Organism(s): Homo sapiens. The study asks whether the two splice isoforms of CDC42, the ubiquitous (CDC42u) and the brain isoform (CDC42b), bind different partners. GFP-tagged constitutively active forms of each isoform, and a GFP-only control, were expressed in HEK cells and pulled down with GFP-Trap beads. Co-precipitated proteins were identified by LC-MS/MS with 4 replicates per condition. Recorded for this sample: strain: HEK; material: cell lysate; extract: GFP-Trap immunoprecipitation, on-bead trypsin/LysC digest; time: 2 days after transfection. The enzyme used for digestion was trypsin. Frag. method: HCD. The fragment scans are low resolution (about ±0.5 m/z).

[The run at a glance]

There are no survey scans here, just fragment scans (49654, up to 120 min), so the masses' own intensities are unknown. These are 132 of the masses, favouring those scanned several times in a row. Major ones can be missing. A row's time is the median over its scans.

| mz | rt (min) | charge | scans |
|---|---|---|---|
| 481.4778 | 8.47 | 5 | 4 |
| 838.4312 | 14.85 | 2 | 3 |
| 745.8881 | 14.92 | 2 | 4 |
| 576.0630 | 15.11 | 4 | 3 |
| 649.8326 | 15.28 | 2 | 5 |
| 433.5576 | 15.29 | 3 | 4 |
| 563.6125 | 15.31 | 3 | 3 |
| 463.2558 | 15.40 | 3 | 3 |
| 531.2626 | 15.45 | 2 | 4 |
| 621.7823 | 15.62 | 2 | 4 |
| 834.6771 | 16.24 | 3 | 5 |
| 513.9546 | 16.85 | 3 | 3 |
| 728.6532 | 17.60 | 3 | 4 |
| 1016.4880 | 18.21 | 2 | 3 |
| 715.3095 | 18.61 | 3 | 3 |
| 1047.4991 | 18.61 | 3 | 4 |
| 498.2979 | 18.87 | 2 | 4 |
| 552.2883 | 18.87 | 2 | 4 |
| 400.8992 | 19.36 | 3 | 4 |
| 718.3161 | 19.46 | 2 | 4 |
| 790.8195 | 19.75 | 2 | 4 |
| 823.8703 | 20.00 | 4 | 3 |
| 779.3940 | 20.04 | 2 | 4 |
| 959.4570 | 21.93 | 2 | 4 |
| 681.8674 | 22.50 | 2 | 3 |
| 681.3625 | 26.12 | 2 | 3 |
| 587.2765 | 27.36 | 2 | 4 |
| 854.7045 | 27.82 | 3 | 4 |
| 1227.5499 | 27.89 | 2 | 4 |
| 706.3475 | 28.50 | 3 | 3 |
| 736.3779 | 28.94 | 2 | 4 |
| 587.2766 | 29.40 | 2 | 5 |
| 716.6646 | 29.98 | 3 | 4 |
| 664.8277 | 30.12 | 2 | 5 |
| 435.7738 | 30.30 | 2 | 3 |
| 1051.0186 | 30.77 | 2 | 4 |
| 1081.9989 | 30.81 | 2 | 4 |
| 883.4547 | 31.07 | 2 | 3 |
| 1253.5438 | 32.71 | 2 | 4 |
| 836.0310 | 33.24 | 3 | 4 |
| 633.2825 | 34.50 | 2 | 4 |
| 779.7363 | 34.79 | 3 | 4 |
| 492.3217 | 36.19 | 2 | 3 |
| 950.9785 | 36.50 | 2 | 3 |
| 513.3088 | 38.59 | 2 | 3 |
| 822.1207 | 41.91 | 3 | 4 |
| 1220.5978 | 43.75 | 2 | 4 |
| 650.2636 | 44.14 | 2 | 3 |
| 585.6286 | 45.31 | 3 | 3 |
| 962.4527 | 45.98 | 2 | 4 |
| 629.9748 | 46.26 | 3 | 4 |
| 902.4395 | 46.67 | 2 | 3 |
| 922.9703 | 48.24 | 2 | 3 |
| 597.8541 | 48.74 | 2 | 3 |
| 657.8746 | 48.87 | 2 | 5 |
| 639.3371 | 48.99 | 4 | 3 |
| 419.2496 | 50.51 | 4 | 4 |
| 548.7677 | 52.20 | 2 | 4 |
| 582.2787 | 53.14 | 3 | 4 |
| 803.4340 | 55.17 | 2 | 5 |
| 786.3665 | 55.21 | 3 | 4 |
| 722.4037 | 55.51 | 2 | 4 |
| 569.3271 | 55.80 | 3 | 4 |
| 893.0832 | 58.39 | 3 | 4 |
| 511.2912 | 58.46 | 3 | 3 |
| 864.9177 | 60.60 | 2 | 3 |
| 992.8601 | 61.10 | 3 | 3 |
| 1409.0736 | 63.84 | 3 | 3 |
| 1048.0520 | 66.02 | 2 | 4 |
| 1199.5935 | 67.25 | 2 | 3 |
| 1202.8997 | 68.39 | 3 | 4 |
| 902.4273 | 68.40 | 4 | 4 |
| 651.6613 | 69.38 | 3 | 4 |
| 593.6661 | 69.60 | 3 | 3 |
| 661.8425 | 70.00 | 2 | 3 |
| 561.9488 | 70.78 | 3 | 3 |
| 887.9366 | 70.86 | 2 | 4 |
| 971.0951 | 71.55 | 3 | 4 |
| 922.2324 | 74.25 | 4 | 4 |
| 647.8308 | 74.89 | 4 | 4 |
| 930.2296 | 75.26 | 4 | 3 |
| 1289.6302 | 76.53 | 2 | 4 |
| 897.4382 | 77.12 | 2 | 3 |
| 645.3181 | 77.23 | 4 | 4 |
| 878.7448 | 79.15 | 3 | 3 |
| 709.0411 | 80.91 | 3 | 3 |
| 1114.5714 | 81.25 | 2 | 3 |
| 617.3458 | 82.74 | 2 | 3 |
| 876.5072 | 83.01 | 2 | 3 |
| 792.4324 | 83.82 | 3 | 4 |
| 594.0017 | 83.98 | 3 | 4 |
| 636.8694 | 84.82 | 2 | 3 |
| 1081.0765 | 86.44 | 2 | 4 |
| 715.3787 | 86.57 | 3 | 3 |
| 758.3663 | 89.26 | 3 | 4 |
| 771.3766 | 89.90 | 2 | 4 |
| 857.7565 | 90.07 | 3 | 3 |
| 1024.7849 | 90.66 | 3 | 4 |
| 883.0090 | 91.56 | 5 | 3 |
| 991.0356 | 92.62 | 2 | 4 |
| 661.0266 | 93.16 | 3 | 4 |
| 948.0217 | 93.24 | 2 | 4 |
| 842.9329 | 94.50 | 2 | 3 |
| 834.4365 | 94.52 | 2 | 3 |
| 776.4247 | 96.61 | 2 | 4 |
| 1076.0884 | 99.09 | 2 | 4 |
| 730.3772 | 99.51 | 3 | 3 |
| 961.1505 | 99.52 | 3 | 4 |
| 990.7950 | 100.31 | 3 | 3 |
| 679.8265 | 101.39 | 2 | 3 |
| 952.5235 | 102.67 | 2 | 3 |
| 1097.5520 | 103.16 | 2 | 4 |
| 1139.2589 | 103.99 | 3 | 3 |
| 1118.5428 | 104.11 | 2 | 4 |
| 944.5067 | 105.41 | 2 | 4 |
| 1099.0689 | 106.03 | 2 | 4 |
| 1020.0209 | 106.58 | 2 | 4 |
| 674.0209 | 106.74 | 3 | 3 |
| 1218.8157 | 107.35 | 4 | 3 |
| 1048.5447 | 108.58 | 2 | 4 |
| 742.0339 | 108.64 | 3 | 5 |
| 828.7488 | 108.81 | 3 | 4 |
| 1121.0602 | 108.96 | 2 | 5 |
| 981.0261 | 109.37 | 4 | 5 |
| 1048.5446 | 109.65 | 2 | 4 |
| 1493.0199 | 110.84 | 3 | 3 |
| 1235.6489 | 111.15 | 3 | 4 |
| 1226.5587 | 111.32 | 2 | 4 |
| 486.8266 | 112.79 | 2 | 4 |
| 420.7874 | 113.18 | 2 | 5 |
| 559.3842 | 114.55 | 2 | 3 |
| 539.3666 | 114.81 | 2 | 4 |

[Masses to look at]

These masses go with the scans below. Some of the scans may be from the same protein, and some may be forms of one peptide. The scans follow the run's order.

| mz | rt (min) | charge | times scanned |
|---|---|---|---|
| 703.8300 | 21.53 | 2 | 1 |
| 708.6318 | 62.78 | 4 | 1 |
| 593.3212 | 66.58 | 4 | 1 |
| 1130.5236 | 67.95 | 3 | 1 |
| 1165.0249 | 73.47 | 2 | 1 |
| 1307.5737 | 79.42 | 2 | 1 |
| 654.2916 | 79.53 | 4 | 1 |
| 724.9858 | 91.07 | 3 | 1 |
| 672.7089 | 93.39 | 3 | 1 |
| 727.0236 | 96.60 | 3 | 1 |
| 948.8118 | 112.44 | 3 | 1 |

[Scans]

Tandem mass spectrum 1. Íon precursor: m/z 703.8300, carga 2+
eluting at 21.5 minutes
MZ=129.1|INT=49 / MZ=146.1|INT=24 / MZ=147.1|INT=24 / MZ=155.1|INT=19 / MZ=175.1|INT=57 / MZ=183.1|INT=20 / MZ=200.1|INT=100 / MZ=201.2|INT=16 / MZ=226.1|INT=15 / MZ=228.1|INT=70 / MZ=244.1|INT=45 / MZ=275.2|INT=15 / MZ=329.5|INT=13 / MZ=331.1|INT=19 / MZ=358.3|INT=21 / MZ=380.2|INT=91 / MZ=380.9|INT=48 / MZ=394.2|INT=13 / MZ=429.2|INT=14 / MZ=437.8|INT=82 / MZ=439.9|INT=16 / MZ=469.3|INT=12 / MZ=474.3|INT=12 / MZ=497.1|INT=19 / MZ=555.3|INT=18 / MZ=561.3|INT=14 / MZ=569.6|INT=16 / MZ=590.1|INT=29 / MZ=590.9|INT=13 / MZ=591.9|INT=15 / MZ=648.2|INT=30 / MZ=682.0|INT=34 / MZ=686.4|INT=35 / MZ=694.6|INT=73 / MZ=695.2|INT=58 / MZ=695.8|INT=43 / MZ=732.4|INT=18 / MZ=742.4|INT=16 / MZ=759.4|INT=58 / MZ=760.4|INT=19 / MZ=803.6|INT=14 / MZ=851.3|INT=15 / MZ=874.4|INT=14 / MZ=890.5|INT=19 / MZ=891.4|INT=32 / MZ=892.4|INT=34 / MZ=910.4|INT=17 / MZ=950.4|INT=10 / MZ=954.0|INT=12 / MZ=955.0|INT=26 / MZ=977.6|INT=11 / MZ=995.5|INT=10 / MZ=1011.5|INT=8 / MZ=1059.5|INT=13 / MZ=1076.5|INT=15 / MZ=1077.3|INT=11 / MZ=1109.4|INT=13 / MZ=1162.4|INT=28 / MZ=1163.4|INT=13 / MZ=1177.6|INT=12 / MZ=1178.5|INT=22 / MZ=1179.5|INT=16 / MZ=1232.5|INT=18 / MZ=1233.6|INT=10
Interpretation: NLCSDDTPMVRR
Posterior probability: 90%
Alternatives: none
From: Serine/threonine-protein phosphatase 2A 65 kDa regulatory subunit A alpha isoform (PPP2R1A, P30153)
Annotated peaks: 175.1 = y1; 200.1 = a2; 228.1 = b2; 331.1 = b3 or y2; 380.2 = y6 2+; 437.8 = y7 2+; 561.3 = y4; 648.2 = b6; 694.6 = prec-H2O 2+; 742.4 = y6-NH3; 759.4 = y6; 760.4 = y6 M+1; 874.4 = y7; 1059.5 = b10-NH3 or y9-NH3; 1076.5 = y9 or b10; 1162.4 = y10-NH3; 1163.4 = y10-NH3 M+1; 1232.5 = b11; 1233.6 = b11 M+1

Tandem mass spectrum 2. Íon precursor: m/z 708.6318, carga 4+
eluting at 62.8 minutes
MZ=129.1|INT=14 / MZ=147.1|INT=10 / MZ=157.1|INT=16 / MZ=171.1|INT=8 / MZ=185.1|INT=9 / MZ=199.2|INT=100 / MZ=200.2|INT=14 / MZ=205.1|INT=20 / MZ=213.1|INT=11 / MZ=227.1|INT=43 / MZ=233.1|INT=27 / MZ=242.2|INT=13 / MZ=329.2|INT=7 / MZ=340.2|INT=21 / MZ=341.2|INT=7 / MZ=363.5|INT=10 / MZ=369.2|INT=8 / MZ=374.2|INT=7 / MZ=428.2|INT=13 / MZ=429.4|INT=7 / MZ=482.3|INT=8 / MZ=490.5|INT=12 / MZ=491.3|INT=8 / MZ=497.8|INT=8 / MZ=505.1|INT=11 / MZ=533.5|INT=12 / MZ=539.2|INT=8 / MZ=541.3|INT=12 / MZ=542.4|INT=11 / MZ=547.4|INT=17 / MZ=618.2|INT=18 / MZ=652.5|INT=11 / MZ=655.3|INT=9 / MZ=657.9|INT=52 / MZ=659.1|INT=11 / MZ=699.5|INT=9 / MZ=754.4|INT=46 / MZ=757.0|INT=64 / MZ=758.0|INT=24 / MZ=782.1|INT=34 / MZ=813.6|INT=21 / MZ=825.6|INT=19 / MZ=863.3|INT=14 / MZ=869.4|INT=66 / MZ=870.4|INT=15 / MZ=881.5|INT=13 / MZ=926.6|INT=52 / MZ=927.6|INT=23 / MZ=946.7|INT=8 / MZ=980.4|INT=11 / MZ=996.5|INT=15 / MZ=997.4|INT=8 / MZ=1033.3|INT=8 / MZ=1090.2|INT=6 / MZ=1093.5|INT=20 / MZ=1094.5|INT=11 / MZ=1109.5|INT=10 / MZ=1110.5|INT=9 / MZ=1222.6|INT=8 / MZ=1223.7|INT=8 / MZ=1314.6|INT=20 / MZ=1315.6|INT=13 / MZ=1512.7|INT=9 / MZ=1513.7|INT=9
Interpretation: IIPDSKINVPELPTPDEDNKLEVQK
Posterior probability: 90%
Alternatives: none
From: Centromere/kinetochore protein zw10 homolog (ZW10, O43264)
Annotated peaks: 129.1 = y1-H2O; 147.1 = y1; 199.2 = a2; 227.1 = b2; 374.2 = y3; 505.1 = y13 3+; 539.2 = b10 2+; 618.2 = y16 3+; 657.9 = y11 2+; 699.5 = y12-H2O 2+; 757.0 = y13 2+; 813.6 = y14 2+; 869.4 = y23 3+; 881.5 = b8; 926.6 = y16 2+; 980.4 = b9; 1033.3 = y18 2+; 1314.6 = y11; 1315.6 = y11 M+1; 1512.7 = y13; 1513.7 = y13 M+1

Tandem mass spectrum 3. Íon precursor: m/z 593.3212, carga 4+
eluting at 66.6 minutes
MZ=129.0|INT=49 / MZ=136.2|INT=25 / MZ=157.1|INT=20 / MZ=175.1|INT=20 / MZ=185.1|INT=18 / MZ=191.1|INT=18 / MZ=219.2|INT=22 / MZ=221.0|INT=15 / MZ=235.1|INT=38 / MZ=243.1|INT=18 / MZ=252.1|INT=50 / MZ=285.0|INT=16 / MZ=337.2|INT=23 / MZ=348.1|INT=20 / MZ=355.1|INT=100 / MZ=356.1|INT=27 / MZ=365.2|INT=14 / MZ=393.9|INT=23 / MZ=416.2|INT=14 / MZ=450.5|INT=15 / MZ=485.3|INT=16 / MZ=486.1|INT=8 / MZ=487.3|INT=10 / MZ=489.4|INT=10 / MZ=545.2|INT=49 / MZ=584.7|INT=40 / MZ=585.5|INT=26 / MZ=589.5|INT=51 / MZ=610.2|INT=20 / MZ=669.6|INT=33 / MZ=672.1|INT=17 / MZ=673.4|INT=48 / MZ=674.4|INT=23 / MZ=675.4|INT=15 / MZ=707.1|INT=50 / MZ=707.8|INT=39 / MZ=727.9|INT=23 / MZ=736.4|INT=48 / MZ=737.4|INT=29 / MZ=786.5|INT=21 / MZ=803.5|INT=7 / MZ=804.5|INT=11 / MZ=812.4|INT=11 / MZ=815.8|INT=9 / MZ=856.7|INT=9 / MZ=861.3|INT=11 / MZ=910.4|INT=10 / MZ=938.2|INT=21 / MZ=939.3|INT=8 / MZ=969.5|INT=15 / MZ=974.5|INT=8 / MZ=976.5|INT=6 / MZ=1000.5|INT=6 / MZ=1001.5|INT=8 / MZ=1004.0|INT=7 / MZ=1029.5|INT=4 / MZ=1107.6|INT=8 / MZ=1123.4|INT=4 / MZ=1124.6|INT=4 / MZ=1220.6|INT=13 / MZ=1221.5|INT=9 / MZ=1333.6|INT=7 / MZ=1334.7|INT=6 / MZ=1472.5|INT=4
Interpretation: NHLMYAVREEVEILKEQIR
Posterior probability: 99%
Alternatives: none
From: Isoform 2 of TSC22 domain family protein 3 (TSC22D3, Q99576-3) (or a close relative)
Annotated peaks: 136.2 = imm. Y; 157.1 = y1-H2O; 175.1 = y1; 235.1 = b2-NH3; 252.1 = b2; 337.2 = a3 or y5 2+; 348.1 = b3-NH3; 365.2 = b3; 393.9 = y6 2+; 416.2 = y3; 450.5 = y7 2+; 545.2 = y4; 669.6 = y16 3+; 672.1 = b11 2+; 673.4 = y5; 674.4 = y5 M+1; 707.1 = y17 3+; 736.4 = b12 2+; 786.5 = y6; 856.7 = y14 2+; 938.2 = y15 2+; 1004.0 = y16 2+

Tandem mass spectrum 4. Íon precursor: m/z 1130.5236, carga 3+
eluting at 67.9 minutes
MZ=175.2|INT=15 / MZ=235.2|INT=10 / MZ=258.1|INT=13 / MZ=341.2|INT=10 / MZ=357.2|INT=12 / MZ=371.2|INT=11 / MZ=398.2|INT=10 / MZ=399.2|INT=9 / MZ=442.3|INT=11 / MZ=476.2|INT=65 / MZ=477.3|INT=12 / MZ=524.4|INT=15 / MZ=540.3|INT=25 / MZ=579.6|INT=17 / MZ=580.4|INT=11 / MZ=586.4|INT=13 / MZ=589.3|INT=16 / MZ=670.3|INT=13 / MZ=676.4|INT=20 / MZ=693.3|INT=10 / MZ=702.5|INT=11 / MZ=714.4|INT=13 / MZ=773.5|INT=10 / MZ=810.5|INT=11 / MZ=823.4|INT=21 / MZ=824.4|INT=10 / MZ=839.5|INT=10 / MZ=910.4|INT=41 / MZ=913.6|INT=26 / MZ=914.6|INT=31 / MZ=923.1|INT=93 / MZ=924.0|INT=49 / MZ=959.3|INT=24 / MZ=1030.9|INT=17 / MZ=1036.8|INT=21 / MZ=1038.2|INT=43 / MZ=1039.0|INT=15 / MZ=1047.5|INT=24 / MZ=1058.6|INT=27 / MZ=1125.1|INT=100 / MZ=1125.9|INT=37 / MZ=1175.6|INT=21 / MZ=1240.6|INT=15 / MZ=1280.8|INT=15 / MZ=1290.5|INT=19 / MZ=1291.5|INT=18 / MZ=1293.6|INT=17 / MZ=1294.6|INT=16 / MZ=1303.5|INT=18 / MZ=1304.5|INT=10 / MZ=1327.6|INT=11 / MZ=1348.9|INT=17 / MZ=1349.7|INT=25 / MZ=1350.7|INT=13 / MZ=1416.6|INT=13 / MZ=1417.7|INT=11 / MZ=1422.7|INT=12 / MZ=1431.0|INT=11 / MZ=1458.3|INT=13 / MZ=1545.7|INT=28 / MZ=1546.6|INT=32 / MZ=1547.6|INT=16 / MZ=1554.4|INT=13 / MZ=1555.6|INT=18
Interpretation: VSNTQYHEVMNLEPENTLDQHSFSLPTCR
Posterior probability: 90%
Alternatives: none
From: Centromere/kinetochore protein zw10 homolog (ZW10, O43264)
Annotated peaks: 175.2 = y1; 476.2 = y4; 477.3 = y4 M+1; 524.4 = y9 2+; 540.3 = y14 3+; 589.3 = y5; 676.4 = y6; 693.3 = b6; 702.5 = y12 2+; 773.5 = b13 2+; 823.4 = y7; 824.4 = y7 M+1; 910.4 = y8; 923.1 = y16 2+; 959.3 = b8; 1038.2 = b27 3+; 1047.5 = y9; 1058.6 = b9; 1175.6 = y10; 1240.6 = b21 2+; 1280.8 = y22 2+; 1290.5 = y11; 1291.5 = y11 M+1; 1303.5 = b11; 1304.5 = b11 M+1; 1416.6 = b12; 1417.7 = b12 M+1; 1431.0 = y24 2+; 1545.7 = b13; 1546.6 = b13 M+1

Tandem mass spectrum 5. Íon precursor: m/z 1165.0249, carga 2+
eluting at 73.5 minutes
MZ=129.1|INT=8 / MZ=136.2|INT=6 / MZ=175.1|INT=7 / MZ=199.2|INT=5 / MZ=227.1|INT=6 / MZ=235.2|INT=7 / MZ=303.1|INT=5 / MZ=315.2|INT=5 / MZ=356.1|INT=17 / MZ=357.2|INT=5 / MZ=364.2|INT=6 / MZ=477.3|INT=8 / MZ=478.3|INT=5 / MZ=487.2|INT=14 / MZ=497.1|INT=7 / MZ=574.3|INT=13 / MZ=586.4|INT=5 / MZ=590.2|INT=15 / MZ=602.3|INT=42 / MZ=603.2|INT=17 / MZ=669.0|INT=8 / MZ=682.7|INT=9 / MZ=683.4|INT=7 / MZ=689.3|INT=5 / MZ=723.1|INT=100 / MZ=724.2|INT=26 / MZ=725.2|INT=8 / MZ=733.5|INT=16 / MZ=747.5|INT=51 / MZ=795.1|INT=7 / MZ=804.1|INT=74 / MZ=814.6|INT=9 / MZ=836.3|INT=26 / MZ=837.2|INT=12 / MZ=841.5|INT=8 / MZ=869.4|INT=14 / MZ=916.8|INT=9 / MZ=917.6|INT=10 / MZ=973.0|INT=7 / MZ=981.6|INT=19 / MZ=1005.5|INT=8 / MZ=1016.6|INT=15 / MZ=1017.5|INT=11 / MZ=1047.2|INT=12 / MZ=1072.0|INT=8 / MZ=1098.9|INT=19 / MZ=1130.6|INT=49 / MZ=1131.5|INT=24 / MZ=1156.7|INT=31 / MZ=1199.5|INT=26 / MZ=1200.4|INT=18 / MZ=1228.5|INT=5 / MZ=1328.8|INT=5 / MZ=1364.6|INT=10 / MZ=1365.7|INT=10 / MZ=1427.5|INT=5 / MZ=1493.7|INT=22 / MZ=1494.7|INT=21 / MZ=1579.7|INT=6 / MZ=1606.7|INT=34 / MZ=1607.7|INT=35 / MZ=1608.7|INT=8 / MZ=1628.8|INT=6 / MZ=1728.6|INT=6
Interpretation: RQMSVPGIFNPHEIPEEMCD
Posterior probability: 90%
Alternatives: none
From: Exportin-1 (XPO1, O14980)
Annotated peaks: 129.1 = a1; 497.1 = y4; 574.3 = a5; 602.3 = b5; 603.2 = b5 M+1; 723.1 = y6; 724.2 = y6 M+1; 747.5 = b13 2+; 804.1 = b14 2+; 836.3 = y7; 837.2 = y7 M+1; 841.5 = a8; 869.4 = b8; 981.6 = b17 2+; 1016.6 = b9; 1017.5 = b9 M+1; 1047.2 = b18 2+; 1130.6 = b10; 1131.5 = b10 M+1; 1199.5 = y10; 1200.4 = y10 M+1; 1364.6 = b12; 1493.7 = b13; 1494.7 = b13 M+1; 1606.7 = b14; 1607.7 = b14 M+1

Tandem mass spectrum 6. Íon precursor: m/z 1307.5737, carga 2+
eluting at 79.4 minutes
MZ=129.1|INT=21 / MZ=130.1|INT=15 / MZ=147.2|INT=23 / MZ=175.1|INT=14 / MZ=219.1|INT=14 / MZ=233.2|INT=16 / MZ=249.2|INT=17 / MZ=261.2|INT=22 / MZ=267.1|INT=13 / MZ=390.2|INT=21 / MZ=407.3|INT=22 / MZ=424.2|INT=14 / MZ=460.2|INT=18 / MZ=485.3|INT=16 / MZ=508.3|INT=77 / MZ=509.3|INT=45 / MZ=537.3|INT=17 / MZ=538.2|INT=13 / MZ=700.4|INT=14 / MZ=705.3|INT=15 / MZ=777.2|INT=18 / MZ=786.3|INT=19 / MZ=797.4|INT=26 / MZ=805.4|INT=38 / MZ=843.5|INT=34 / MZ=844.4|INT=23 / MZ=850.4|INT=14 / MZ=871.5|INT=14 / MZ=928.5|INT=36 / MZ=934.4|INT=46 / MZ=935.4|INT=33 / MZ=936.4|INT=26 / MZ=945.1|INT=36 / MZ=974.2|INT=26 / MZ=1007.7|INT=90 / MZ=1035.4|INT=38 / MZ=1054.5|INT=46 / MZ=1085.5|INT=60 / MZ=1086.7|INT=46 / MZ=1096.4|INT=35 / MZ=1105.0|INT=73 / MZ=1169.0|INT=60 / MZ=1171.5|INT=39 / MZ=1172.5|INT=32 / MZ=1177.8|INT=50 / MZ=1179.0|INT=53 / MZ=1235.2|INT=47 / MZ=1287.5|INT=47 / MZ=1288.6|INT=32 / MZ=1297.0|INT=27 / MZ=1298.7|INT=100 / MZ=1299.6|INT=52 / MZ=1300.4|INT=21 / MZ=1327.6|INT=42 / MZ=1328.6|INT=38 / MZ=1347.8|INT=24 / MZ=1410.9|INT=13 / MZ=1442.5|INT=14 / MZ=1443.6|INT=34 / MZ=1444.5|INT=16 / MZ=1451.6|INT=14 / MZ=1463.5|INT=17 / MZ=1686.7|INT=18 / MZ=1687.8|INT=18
Interpretation: LFEFMHETHDGVQDMACDTFIK
Posterior probability: 90%
Alternatives: none
From: Exportin-1 (XPO1, O14980)
Annotated peaks: 129.1 = y1-H2O; 147.2 = y1; 233.2 = a2; 261.2 = b2; 390.2 = b3; 407.3 = y3; 508.3 = y4; 537.3 = b4; 786.3 = b13 2+; 797.4 = y7; 805.4 = b6; 928.5 = y8; 934.4 = b7; 935.4 = b7 M+1; 945.1 = b16 2+; 974.2 = y17 2+; 1035.4 = b8; 1171.5 = y10; 1177.8 = y20 2+ or b20 2+; 1287.5 = b10; 1288.6 = b10 M+1; 1298.7 = prec-H2O 2+; 1327.6 = y12; 1328.6 = y12 M+1; 1443.6 = b12; 1444.5 = b12 M+1; 1686.7 = b14; 1687.8 = b14 M+1

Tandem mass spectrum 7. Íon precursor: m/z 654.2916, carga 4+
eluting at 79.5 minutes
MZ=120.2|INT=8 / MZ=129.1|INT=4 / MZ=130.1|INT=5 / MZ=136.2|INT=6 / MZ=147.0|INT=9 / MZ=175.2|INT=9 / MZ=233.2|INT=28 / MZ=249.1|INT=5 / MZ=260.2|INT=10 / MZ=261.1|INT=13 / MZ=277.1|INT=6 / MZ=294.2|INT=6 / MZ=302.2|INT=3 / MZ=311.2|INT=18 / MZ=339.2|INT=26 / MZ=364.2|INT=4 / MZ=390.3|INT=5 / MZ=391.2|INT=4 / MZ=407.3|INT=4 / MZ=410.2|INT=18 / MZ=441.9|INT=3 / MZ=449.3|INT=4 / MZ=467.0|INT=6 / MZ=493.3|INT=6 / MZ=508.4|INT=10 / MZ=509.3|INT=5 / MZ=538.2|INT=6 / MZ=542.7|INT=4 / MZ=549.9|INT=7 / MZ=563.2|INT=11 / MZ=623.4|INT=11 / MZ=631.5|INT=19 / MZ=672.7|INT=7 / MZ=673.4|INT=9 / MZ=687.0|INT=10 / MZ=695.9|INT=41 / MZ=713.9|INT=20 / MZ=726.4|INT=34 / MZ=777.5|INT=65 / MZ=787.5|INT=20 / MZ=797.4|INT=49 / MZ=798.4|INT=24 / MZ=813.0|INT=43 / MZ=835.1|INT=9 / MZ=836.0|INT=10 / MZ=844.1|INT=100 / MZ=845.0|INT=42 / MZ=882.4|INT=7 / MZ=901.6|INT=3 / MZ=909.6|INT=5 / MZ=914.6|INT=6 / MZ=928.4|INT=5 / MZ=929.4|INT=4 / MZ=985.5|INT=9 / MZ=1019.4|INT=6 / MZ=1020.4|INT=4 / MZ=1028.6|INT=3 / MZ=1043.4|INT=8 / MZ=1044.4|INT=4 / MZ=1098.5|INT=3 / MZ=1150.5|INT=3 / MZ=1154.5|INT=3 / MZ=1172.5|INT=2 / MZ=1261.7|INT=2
Same neutral mass as scan 6, at another charge and at about the same time. Shared peaks include that scan's b2, y1, y3, y4, y7 and y8.
Interpretation: LFEFMHETHDGVQDMACDTFIK
Posterior probability: 90%
Alternatives: none
From: Exportin-1 (XPO1, O14980)
Annotated peaks: 120.2 = imm. F; 129.1 = y1-H2O; 130.1 = y1-NH3; 147.0 = y1; 233.2 = a2; 260.2 = y2; 261.1 = b2; 407.3 = y3; 508.4 = y4; 563.2 = b14 3+; 623.4 = y5; 726.4 = y6; 777.5 = b13-H2O 2+; 797.4 = y7; 798.4 = y7 M+1; 835.1 = b14-H2O 2+; 844.1 = b14 2+; 909.6 = b15 2+; 928.4 = y8; 929.4 = y8 M+1; 1043.4 = y9; 1044.4 = y9 M+1; 1172.5 = b9

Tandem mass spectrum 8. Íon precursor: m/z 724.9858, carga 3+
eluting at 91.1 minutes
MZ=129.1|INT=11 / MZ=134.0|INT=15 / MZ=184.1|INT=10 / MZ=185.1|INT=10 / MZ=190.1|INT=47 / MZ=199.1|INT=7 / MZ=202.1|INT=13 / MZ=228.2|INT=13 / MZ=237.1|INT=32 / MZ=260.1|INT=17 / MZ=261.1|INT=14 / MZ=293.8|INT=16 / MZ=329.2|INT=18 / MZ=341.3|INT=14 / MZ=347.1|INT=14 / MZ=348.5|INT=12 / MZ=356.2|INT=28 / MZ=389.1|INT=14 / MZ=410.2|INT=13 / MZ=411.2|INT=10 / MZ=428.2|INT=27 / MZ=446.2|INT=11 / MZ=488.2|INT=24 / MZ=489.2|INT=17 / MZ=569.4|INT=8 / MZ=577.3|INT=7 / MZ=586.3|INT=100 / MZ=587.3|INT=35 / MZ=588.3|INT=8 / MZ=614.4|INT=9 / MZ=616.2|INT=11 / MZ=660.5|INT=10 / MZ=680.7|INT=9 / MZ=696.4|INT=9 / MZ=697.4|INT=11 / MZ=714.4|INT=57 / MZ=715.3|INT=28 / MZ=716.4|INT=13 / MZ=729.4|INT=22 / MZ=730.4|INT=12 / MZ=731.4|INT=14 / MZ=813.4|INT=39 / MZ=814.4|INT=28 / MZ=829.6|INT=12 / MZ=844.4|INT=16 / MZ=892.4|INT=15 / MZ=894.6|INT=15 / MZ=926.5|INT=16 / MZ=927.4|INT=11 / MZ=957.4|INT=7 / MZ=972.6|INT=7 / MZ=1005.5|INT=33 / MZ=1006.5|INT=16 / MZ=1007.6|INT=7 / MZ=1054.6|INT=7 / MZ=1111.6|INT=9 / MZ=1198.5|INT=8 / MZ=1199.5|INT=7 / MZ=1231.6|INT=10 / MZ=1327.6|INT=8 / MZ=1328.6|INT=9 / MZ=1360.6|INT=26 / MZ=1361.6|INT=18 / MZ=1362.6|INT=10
Interpretation: QMSVPGIFNPHEIPEEMCD
Posterior probability: 90%
Alternatives: none
From: Exportin-1 (XPO1, O14980)
Annotated peaks: 134.0 = y1; 237.1 = y2; 260.1 = b2; 329.2 = b3-H2O; 347.1 = b3; 428.2 = b4-H2O; 446.2 = b4; 488.2 = b9 2+; 660.5 = b12-H2O 2+; 696.4 = b7-NH3; 894.6 = b16-H2O 2+; 1054.6 = b10-NH3

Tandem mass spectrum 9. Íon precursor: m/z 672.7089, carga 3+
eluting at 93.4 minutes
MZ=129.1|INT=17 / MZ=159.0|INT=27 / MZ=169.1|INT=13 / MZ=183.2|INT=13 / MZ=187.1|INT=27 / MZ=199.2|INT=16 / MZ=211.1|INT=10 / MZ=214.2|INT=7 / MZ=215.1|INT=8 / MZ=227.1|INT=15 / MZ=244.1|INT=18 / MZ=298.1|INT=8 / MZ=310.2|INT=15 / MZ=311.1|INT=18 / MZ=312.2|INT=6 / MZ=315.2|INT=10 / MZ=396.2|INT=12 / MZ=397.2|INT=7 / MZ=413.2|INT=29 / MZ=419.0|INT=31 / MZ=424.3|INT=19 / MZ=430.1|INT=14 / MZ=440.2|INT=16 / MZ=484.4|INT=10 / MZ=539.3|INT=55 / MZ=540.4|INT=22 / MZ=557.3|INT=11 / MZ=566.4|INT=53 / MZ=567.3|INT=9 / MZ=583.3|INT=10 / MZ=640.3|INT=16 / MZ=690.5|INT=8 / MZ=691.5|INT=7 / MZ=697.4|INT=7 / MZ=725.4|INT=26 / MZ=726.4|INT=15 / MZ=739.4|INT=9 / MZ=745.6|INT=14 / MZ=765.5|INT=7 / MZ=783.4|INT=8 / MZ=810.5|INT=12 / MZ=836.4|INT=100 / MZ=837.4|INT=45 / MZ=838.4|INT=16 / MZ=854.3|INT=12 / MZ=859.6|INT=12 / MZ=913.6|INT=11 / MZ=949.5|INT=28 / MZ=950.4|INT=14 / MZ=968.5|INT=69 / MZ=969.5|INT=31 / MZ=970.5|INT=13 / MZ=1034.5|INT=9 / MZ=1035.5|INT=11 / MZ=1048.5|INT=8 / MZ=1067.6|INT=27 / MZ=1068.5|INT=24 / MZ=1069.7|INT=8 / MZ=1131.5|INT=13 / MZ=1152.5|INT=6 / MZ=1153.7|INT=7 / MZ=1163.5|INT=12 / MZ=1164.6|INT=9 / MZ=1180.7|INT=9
Interpretation: RLGIVWQDVLPVNIYCK
Posterior probability: 90%
Alternatives: none
From: Centromere/kinetochore protein zw10 homolog (ZW10, O43264)
Annotated peaks: 129.1 = a1 or y1-H2O; 159.0 = imm. W; 310.2 = b3-NH3; 396.2 = y3-NH3; 413.2 = y3; 419.0 = y7 2+; 440.2 = b4; 539.3 = b5; 540.4 = b5 M+1; 640.3 = y5; 697.4 = a6; 725.4 = b6; 726.4 = b6 M+1; 739.4 = y6; 836.4 = y7; 837.4 = y7 M+1; 949.5 = y8; 950.4 = y8 M+1; 968.5 = b8; 969.5 = b8 M+1; 1048.5 = y9; 1067.6 = b9; 1163.5 = y10; 1164.6 = y10 M+1; 1180.7 = b10

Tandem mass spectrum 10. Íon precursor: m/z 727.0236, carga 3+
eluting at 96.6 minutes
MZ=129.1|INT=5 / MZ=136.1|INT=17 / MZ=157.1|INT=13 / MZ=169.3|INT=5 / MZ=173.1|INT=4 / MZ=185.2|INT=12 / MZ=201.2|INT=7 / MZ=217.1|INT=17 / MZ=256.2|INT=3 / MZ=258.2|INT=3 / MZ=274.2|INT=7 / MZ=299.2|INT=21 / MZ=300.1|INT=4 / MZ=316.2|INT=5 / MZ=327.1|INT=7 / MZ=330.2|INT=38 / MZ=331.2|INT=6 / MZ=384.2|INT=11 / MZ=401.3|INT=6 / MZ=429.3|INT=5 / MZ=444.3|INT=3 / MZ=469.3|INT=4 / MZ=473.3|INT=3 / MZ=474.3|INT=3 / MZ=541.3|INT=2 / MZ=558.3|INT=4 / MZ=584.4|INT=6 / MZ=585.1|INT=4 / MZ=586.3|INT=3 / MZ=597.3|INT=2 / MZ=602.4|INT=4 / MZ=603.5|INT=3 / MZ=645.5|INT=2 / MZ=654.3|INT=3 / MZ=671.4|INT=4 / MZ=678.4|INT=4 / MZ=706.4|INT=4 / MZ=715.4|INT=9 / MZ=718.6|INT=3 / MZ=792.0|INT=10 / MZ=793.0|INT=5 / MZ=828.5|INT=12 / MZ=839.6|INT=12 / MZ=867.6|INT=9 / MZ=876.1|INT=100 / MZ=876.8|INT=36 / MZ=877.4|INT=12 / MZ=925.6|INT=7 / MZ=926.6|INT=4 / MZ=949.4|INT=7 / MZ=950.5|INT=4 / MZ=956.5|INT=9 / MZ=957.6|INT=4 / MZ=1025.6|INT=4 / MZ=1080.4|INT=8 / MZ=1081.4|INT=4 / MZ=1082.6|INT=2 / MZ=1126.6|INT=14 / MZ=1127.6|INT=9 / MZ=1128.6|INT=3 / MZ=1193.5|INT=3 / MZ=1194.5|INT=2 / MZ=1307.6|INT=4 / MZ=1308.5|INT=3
Interpretation: TDLVPAFQNLMKDCEAEVR
Posterior probability: 90%
Alternatives: none
From: Serine/threonine-protein phosphatase 2A 65 kDa regulatory subunit A alpha isoform (PPP2R1A, P30153)
Annotated peaks: 157.1 = y1-H2O; 217.1 = b2; 256.2 = y2-H2O; 274.2 = y2; 299.2 = b6 2+; 330.2 = b3; 429.3 = b4; 474.3 = y4; 586.3 = y5-NH3; 654.3 = y11 2+; 706.4 = y6; 792.0 = y13 2+; 876.1 = y15 2+; 925.6 = y16 2+; 949.4 = y8; 950.5 = y8 M+1; 1080.4 = y9; 1081.4 = y9 M+1; 1193.5 = y10; 1194.5 = y10 M+1; 1307.6 = y11; 1308.5 = y11 M+1

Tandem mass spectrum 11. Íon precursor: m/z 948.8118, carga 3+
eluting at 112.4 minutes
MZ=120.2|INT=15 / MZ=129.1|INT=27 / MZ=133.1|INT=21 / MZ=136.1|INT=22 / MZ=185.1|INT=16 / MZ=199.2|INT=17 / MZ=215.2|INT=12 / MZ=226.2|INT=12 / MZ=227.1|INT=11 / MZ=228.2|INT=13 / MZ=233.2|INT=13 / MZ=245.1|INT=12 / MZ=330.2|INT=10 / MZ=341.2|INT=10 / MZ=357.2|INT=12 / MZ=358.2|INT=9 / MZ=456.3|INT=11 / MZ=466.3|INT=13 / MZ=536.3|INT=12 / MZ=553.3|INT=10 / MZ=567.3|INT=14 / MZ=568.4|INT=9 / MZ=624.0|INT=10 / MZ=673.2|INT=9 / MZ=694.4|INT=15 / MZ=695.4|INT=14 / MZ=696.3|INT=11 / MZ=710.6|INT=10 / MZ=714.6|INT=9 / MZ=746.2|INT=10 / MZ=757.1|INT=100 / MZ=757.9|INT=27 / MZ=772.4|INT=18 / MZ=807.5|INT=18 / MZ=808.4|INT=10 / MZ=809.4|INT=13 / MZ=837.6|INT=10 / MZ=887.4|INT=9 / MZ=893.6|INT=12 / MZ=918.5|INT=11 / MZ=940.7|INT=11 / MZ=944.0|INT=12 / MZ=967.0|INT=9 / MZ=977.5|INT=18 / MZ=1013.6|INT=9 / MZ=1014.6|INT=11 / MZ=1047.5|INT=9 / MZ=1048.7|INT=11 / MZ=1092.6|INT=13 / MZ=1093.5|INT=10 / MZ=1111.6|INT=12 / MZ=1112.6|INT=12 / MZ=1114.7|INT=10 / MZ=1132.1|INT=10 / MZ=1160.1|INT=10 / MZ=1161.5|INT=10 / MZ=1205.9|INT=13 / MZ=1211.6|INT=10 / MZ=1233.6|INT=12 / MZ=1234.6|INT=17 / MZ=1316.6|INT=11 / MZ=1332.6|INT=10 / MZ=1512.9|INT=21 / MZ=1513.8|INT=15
Interpretation: SNDPQMVAENFVPPLLDAVLIDYQR
Posterior probability: 90%
Alternatives: none
From: Exportin-1 (XPO1, O14980)
Annotated peaks: 120.2 = imm. F; 136.1 = imm. Y; 185.1 = b2-NH3; 466.3 = y3; 673.2 = b6; 694.4 = y5; 757.1 = y13 2+; 772.4 = b7; 807.5 = y6; 808.4 = y6 M+1; 977.5 = y8; 1092.6 = y9; 1093.5 = y9 M+1; 1233.6 = b11; 1332.6 = b12; 1512.9 = y13; 1513.8 = y13 M+1

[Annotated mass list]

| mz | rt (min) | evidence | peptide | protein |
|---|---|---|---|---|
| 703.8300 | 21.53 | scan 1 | NLCSDDTPMVRR | PPP2R1A |
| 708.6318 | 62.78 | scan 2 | IIPDSKINVPELPTPDEDNKLEVQK | ZW10 |
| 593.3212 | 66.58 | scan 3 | NHLMYAVREEVEILKEQIR | TSC22D3 (or a close relative) |
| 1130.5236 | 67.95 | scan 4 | VSNTQYHEVMNLEPENTLDQHSFSLPTCR | ZW10 |
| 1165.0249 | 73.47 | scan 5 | RQMSVPGIFNPHEIPEEMCD | XPO1 |
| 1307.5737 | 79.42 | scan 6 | LFEFMHETHDGVQDMACDTFIK | XPO1 |
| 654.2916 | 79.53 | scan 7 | LFEFMHETHDGVQDMACDTFIK | XPO1 |
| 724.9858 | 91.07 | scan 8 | QMSVPGIFNPHEIPEEMCD | XPO1 |
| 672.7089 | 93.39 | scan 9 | RLGIVWQDVLPVNIYCK | ZW10 |
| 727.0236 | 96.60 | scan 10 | TDLVPAFQNLMKDCEAEVR | PPP2R1A |
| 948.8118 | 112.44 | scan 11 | SNDPQMVAENFVPPLLDAVLIDYQR | XPO1 |

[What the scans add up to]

- Scans 1 and 10: 2 peptides of Serine/threonine-protein phosphatase 2A 65 kDa regulatory subunit A alpha isoform (PPP2R1A, P30153). These scans cover residues 172-183 and 281-299 of its 589 residues.
- Scans 2, 4 and 9: 3 peptides of Centromere/kinetochore protein zw10 homolog (ZW10, O43264). These scans cover residues 425-478 and 635-651 of its 779 residues.
- Scans 5, 6, 7, 8 and 11: 4 peptides of Exportin-1 (XPO1, O14980). These scans cover residues 569-590, 766-790 and 1052-1071 of its 1071 residues.